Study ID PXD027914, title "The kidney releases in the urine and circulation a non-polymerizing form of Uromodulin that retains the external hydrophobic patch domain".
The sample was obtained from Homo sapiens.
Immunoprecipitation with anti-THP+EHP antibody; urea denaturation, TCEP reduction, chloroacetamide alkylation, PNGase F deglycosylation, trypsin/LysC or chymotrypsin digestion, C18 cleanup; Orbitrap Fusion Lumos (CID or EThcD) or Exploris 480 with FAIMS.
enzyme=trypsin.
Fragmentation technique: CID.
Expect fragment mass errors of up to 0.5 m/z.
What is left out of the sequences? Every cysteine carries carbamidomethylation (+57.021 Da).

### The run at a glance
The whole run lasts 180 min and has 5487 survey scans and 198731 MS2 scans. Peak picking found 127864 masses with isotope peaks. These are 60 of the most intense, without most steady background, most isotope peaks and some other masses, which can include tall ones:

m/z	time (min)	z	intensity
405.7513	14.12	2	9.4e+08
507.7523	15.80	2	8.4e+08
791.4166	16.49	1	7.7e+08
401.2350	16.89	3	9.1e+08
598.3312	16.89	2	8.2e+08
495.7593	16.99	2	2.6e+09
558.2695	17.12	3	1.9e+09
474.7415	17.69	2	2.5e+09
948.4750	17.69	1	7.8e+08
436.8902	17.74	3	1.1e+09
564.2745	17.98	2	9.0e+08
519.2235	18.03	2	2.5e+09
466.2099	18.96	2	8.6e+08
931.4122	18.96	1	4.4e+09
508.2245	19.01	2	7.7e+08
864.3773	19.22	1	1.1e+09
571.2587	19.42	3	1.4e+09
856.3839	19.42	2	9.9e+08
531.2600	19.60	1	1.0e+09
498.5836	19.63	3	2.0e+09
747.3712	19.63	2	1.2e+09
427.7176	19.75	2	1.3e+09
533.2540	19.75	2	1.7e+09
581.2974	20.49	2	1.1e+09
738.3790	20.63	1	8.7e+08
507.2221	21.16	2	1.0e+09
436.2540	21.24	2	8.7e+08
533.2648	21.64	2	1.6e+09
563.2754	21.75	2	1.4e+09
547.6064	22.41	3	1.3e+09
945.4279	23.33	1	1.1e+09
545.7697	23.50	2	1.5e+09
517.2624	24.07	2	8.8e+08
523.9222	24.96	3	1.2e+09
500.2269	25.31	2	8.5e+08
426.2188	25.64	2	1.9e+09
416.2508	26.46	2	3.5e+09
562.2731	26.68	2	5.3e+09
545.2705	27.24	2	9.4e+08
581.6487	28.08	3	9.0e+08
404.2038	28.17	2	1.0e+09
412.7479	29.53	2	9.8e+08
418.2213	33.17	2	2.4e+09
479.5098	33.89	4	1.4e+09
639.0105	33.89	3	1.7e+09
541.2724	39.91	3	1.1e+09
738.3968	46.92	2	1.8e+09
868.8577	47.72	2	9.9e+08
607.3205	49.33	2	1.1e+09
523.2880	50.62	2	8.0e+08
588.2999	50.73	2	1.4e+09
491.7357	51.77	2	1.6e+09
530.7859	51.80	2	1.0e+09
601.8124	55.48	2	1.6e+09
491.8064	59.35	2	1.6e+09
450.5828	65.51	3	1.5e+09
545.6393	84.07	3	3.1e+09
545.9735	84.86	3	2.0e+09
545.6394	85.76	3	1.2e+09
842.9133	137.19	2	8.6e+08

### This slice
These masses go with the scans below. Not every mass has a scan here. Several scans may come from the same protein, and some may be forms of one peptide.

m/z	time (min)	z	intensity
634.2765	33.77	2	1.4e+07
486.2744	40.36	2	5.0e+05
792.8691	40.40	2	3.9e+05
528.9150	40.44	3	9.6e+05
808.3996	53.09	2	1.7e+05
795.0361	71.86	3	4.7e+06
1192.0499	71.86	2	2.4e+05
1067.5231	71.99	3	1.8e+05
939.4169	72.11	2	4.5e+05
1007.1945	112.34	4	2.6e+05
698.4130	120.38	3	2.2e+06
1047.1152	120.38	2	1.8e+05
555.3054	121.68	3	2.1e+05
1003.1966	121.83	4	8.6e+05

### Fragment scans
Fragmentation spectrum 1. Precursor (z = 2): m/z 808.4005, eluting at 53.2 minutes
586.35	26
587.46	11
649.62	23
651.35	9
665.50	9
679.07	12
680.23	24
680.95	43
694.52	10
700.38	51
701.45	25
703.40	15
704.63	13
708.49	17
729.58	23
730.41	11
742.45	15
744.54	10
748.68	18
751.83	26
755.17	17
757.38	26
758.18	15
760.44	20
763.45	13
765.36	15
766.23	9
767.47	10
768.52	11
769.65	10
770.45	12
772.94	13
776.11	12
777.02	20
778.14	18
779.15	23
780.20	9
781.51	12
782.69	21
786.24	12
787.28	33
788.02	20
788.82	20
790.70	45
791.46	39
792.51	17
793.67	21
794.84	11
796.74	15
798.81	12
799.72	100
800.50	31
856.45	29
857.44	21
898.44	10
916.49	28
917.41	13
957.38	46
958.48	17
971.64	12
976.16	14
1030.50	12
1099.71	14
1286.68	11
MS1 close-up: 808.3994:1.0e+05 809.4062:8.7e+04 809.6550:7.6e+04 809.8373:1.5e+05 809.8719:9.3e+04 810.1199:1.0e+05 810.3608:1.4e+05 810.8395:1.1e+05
Proposed sequence: VSDEN(deam)LTGVNPAAATR (80%)
Source protein: Fibrocystin (PKHD1, P08F94), if the peptide is right
Fragment assignments: 799.72: precursor-H2O++, 700.38: y7, 957.38: y10, 856.45: y9, 916.49: b9, 586.35: y6, 701.45: y7 M+1, 760.44: b7, 958.48: y10 M+1, 742.45: b7-H2O, 917.41: b9 M+1, 1030.50: b10, 587.46: y6 M+1, 898.44: b9-H2O

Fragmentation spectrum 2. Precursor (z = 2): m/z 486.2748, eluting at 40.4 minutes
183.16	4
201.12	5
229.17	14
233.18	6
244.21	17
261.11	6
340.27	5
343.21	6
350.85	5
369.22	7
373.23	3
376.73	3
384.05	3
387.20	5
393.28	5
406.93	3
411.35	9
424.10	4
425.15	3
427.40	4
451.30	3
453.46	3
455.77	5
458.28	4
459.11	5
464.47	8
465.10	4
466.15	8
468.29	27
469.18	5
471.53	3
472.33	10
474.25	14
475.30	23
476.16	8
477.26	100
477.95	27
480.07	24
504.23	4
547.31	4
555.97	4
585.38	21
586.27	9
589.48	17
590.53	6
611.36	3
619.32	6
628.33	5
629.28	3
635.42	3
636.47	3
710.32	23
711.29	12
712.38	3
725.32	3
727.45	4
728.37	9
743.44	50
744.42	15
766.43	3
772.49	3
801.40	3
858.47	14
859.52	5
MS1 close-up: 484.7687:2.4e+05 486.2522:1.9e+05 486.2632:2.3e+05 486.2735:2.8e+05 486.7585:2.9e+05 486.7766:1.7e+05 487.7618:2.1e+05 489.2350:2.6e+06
Proposed sequence: IDGTIEVPK (99%)
Source protein: Beta-2-glycoprotein 1 (APOH, P02749)
Fragment assignments: 477.26: precursor-H2O++, 743.44: y7, 710.32: b7-H2O, 585.38: y5, 244.21: y2, 744.42: y7 M+1, 229.17: b2, 858.47: y8, 711.29: b7-H2O M+1, 472.33: y4, 728.37: b7, 586.27: y5 M+1, 369.22: b4-H2O, 343.21: y3, 387.20: b4, 201.12: a2, 859.52: y8 M+1, 611.36: b6-H2O

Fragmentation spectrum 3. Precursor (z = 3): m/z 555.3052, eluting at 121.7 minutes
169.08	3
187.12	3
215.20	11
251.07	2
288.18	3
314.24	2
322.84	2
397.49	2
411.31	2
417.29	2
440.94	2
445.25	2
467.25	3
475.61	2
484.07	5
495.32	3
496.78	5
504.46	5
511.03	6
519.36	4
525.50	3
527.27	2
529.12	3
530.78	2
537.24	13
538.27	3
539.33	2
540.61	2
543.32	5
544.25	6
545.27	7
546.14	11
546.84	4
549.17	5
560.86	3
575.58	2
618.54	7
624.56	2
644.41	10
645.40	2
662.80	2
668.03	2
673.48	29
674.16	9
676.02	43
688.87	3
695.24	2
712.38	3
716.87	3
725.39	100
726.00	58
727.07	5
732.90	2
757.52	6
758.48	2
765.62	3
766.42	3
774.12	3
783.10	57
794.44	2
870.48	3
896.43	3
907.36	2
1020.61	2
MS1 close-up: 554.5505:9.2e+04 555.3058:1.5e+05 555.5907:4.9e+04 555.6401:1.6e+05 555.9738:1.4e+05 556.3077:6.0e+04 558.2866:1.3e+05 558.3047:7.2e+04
Proposed sequence: VDVDDLHIIVQELR (99%)
Source protein: von Willebrand factor A domain-containing protein 1 (VWA1, Q6PCB0)
Fragment assignments: 725.39: y12++, 783.10: y13++, 676.02: y11++, 215.20: b2, 644.41: y5, 545.27: y4, 618.54: y10++, 544.25: b5, 757.52: y6, 504.46: y8++, 688.87: b12++, 288.18: y2, 187.12: a2, 870.48: y7, 417.29: y3, 794.44: b7, 1020.61: b9, 758.48: y6 M+1, 314.24: b3, 645.40: y5 M+1

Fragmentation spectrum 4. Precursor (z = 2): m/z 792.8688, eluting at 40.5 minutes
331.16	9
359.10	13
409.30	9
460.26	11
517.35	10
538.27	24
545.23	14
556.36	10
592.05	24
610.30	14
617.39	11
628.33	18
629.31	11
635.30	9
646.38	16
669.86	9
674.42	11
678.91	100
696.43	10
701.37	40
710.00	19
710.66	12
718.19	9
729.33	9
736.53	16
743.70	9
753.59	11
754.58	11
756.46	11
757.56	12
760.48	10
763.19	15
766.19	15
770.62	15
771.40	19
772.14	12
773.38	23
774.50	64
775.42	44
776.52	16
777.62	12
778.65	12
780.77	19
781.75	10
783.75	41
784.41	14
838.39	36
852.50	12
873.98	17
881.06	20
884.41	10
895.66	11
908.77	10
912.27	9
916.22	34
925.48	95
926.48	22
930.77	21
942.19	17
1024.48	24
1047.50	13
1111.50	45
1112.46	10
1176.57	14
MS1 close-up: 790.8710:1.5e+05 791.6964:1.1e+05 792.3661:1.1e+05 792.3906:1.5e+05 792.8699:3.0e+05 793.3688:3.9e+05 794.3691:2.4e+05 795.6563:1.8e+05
Proposed sequence: LDSSASVSHYEFSR (99%)
Source protein: von Willebrand factor A domain-containing protein 1 (VWA1, Q6PCB0)
Fragment assignments: 678.91: y12++, 925.48: y7, 1111.50: y9, 783.75: precursor-H2O++, 701.37: y5, 838.39: y6, 1024.48: y8, 538.27: y4, 926.48: y7 M+1, 736.53: y13++, 1176.57: b11, 1047.50: b10, 884.41: b9, 556.36: y9++, 1112.46: y9 M+1, 635.30: y11++, 729.33: b8-H2O, 409.30: y3

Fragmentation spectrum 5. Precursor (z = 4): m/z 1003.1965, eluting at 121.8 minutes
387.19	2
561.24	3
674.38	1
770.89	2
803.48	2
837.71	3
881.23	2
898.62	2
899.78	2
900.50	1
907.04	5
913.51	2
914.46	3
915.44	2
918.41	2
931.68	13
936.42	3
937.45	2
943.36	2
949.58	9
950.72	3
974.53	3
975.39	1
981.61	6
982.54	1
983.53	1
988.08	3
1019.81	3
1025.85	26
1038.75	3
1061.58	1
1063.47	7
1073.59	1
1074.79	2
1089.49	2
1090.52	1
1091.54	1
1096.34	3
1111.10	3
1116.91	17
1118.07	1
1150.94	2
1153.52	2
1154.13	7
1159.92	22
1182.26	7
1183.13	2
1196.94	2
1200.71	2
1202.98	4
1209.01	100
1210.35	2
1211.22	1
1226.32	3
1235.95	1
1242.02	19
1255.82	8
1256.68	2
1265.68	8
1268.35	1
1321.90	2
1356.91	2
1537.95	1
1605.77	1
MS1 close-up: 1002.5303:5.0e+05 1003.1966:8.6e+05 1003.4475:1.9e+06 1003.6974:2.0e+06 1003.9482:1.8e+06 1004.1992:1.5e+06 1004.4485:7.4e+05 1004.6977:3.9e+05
Proposed sequence: DTAVFECLPQHAMFGN(deam)DTITCTTHGN(deam)WTKLPECR (70%)
Source protein: Beta-2-glycoprotein 1 (APOH, P02749), if the peptide is right
Fragment assignments: 1209.01: y30+++, 1025.85: y26+++, 1159.92: y29+++, 1242.02: y31+++, 931.68: y15++, 1265.68: y32+++, 1182.26: y20++, 1063.47: y27+++, 1096.34: y18++, 936.42: b8, 837.71: y21+++, 1038.75: y17++, 988.08: y16++, 974.53: b26+++, 561.24: y4, 1153.52: y19++, 937.45: b8 M+1

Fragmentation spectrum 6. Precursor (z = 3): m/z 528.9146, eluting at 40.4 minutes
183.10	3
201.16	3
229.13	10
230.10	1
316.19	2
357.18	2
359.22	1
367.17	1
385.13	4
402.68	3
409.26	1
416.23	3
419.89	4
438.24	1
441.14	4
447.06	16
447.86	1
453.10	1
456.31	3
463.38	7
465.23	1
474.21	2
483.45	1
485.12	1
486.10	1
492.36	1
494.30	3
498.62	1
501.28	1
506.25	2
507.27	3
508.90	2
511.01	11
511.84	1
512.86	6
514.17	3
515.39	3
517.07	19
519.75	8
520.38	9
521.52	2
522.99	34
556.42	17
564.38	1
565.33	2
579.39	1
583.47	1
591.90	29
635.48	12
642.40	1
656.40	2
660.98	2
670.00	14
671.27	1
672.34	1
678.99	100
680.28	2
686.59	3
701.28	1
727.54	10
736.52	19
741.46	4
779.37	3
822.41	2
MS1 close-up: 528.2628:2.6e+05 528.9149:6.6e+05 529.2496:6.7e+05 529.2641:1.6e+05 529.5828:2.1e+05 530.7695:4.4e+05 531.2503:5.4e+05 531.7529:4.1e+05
Same neutral mass as scan 4, at another charge and at about the same time. The peaks in common include scan 4's y9++, y11++, y12++ and y13++.
Proposed sequence: LDSSASVSHYEFSR (99%)
Source protein: von Willebrand factor A domain-containing protein 1 (VWA1, Q6PCB0)
Fragment assignments: 678.99: y12++, 522.99: precursor-H2O+++, 591.90: y10++, 736.52: y13++, 556.42: y9++, 447.06: y12-H2O+++, 670.00: y12-H2O++, 635.48: y11++, 727.54: y13-H2O++, 229.13: b2, 520.38: y4-H2O, 463.38: y7++, 512.86: y8++, 385.13: b4-H2O, 419.89: y6++, 201.16: a2, 456.31: b5-H2O, 521.52: y4-H2O M+1

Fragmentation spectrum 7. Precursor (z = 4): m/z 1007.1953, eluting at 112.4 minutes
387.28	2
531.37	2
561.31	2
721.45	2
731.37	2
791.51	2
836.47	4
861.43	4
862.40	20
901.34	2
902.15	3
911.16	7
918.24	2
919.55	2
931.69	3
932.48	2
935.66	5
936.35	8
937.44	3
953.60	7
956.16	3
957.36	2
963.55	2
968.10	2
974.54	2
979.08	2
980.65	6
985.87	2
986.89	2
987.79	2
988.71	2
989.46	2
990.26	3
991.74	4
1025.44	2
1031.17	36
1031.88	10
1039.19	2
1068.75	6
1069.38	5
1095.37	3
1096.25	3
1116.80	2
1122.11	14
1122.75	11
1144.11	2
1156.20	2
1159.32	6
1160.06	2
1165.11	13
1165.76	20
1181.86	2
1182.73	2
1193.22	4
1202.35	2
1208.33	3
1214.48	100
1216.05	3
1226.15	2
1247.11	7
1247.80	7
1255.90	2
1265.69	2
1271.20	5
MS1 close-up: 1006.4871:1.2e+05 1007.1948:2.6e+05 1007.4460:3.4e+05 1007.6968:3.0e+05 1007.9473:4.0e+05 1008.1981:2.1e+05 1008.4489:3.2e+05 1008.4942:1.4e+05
Proposed sequence: DTAVFECLPQHAM(ox)FGN(deam)DTITCTTHGN(deam)WTKLPECR (35%); DTAVFECLPQ(deam)HAM(ox)FGNDTITCTTHGN(deam)WTKLPECR (10%); DTAVFECLPQ(deam)HAM(ox)FGN(deam)DTITCTTHGNWTKLPECR (10%)
Source protein: Beta-2-glycoprotein 1 (APOH, P02749), if the peptide is right
Fragment assignments, assuming the first: 1031.17: y26+++, 1122.11: y28+++, 1165.11: y29+++, 936.35: b8, 1096.25: y18++, 937.44: b8 M+1

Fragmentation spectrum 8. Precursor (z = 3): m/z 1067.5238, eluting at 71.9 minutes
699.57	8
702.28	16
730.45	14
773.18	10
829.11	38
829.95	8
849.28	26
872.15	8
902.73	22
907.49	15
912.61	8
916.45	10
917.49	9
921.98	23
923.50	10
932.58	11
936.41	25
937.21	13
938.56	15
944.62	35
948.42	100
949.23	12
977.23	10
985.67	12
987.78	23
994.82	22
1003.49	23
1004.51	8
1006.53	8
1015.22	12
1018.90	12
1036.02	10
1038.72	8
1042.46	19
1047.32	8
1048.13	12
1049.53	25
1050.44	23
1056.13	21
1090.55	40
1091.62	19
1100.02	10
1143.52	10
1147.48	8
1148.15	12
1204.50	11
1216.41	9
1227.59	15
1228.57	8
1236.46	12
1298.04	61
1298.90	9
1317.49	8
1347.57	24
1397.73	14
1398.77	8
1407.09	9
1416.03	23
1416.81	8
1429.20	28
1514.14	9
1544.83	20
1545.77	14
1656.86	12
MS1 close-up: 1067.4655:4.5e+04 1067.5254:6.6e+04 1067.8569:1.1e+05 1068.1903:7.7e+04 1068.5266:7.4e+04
Proposed sequence: ASLVHVGSRPYTEFPFGQHSSGEAAQDAVR (90%)
Source protein: von Willebrand factor A domain-containing protein 1 (VWA1, Q6PCB0)
Fragment assignments: 1298.04: y24++ or b25-H2O++, 1090.55: y11, 829.11: y16++, 1416.03: y26++, 1003.49: y10, 987.78: b18++, 902.73: y17++, 1056.13: b19++, 1544.83: b14, 1091.62: y11 M+1, 1227.59: y12, 907.49: b9, 1397.73: b13, 730.45: y7, 1545.77: b14 M+1, 1656.86: y16, 1100.02: b20++, 923.50: b17++, 773.18: b14++, 916.45: y9, 1147.48: y21++, 1228.57: y12 M+1, 1398.77: b13 M+1, 1047.32: b19-H2O++, 699.57: b13++

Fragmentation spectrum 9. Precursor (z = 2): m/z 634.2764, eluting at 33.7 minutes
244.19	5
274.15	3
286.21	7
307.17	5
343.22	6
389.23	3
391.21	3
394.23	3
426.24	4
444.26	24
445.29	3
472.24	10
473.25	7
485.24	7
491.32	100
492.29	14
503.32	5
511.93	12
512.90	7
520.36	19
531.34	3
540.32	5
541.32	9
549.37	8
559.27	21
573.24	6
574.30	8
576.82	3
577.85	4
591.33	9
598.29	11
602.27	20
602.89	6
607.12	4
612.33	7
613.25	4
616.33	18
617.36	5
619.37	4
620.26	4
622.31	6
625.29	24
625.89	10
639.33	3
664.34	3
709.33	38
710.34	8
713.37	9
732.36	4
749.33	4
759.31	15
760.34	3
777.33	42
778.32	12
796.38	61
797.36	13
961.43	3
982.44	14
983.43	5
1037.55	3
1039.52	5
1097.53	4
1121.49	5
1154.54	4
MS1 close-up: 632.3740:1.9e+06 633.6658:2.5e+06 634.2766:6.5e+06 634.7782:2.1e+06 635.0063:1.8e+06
Proposed sequence: LGN(deam)WSAM(ox)PSCK (98%)
Source protein: Beta-2-glycoprotein 1 (APOH, P02749)
Fragment assignments: 491.32: y4, 796.38: y7, 777.33: b7, 709.33: y6, 444.26: a4, 625.29: precursor-H2O++, 559.27: b5, 602.27: a6, 759.31: b7-H2O, 492.29: y4 M+1, 982.44: y8, 797.36: y7 M+1, 472.24: b4, 541.32: b5-H2O, 710.34: y6 M+1, 549.37: y9++, 286.21: b3, 612.33: b6-H2O, 983.43: y8 M+1, 1121.49: b10, 307.17: y2, 1097.53: y9, 749.33: a7, 620.26: y5-H2O, 1154.54: y10, 577.85: y10++, 394.23: y3, 961.43: b9

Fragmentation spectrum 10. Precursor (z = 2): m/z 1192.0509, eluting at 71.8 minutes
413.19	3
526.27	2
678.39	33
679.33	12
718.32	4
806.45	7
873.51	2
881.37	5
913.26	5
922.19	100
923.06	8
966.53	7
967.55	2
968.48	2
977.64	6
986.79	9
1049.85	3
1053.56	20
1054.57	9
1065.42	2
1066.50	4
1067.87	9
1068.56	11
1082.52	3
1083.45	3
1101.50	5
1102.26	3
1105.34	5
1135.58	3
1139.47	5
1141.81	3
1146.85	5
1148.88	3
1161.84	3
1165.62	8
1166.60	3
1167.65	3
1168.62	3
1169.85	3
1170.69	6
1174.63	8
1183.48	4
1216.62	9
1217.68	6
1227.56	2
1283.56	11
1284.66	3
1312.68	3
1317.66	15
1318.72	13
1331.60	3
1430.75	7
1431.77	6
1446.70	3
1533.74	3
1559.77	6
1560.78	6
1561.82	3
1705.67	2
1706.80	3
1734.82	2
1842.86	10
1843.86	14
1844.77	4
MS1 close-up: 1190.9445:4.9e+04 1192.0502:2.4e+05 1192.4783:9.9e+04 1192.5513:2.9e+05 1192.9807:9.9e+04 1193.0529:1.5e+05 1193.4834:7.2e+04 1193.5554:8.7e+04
Proposed sequence: TFYEPGEEITYSCKPGYVSR (99%)
Source protein: Beta-2-glycoprotein 1 (APOH, P02749)
Fragment assignments: 922.19: y16++, 678.39: y6, 1053.56: y9, 1317.66: y11, 1843.86: y16 M+1, 1318.72: y11 M+1, 679.33: y6 M+1, 1842.86: y16, 1216.62: y10, 986.79: y17++, 1067.87: y18++, 1054.57: y9 M+1, 1430.75: y12, 966.53: y8, 1217.68: y10 M+1, 1559.77: y13, 1431.77: y12 M+1, 1560.78: y13 M+1, 1066.50: b9, 1312.68: b11-H2O, 873.51: y15++, 967.55: y8 M+1, 1705.67: b14

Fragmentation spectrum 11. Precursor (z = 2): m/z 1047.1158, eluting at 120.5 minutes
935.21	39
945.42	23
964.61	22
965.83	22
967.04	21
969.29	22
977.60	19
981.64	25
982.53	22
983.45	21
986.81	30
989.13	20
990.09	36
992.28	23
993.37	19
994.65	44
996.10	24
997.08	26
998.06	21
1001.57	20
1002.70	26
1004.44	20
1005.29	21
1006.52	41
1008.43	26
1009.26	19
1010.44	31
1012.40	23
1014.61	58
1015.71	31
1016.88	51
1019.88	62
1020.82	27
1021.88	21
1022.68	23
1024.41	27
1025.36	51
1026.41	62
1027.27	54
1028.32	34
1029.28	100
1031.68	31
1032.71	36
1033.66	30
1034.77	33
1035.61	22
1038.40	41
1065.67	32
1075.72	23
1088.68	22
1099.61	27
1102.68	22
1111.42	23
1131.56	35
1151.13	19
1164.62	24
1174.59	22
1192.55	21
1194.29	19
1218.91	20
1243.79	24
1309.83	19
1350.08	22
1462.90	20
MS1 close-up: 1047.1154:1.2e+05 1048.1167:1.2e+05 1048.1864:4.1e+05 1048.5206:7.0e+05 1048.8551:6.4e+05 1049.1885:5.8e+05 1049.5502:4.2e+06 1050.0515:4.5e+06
Proposed sequence: VREFVGQLVAPLPLGTGALR (90%)
Source protein: von Willebrand factor A domain-containing protein 1 (VWA1, Q6PCB0)
Fragment assignments: 994.65: y10, 1038.40: precursor-H2O++, 1065.67: y11, 1099.61: b10, 1164.62: y12, 1462.90: y15, 1309.83: b12

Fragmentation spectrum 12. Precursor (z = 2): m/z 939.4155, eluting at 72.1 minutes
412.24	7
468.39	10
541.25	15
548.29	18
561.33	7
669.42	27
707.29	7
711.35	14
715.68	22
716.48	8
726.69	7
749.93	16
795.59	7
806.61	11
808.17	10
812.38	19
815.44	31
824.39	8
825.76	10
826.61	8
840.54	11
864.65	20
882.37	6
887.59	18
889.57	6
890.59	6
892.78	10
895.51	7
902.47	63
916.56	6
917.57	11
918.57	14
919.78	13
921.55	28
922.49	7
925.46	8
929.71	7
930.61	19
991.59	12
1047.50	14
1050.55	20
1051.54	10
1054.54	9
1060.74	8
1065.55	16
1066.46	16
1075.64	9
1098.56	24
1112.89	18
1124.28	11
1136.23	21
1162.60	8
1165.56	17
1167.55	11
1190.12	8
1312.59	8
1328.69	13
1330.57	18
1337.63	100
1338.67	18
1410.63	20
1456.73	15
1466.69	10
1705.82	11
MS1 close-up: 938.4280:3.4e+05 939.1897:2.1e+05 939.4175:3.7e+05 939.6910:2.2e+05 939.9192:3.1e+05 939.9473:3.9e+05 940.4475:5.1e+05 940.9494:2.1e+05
Relative to scan 10, this peptide measures about 505.27 Da lighter. Recurring here: scan 10's b9 and b14. Shifted by that mass: that scan's y9 to 548.29 (y5 here), y10 to 711.35 (y6 here), y11 to 812.38 (y7 here), y13 to 1054.54 (y9 here), y16 to 1337.63 (y12 here).
Proposed sequence: TFYEPGEEITYSCKPG (99%)
Source protein: Beta-2-glycoprotein 1 (APOH, P02749)
Fragment assignments: 1337.63: y12, 815.44: y14++, 669.42: y12++, 930.61: precursor-H2O++, 812.38: y7, 1338.67: y12 M+1, 548.29: y5, 1330.57: b11, 1165.56: y10-H2O, 1066.46: b9, 541.25: b4, 711.35: y6, 1705.82: b14, 1167.55: b10, 1466.69: y13, 1054.54: y9, 1312.59: b11-H2O, 824.39: b7, 412.24: b3

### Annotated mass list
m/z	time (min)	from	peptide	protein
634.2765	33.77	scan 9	LGN(deam)WSAM(ox)PSCK	APOH
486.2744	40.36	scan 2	IDGTIEVPK	APOH
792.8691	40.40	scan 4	LDSSASVSHYEFSR	VWA1
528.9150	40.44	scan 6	LDSSASVSHYEFSR	VWA1
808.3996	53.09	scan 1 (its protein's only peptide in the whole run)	VSDEN(deam)LTGVNPAAATR (uncertain)	PKHD1, if the peptide is right (rests on one peptide)
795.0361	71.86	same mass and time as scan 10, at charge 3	TFYEPGEEITYSCKPGYVSR	APOH
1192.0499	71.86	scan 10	TFYEPGEEITYSCKPGYVSR	APOH
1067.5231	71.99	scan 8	ASLVHVGSRPYTEFPFGQHSSGEAAQDAVR	VWA1
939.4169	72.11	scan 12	TFYEPGEEITYSCKPG	APOH
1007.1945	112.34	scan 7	DTAVFECLPQHAM(ox)FGN(deam)DTITCTTHGN(deam)WTKLPECR (only a guess)	APOH, if the peptide is right
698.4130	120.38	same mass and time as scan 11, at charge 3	VREFVGQLVAPLPLGTGALR	VWA1
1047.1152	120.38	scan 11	VREFVGQLVAPLPLGTGALR	VWA1
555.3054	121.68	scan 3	VDVDDLHIIVQELR	VWA1
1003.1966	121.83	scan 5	DTAVFECLPQHAMFGN(deam)DTITCTTHGN(deam)WTKLPECR (uncertain)	APOH, if the peptide is right

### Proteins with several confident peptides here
- Scans 2, 9, 10 and 12: 4 peptides of Beta-2-glycoprotein 1 (APOH, P02749). These scans cover residues 39-58, 251-261 and 316-324 of its 345 residues. Scans 5 and 7 may belong here too.
- Scans 3, 4, 6, 8 and 11: 4 peptides of von Willebrand factor A domain-containing protein 1 (VWA1, Q6PCB0). These scans cover residues 39-102 and 193-206 of its 445 residues.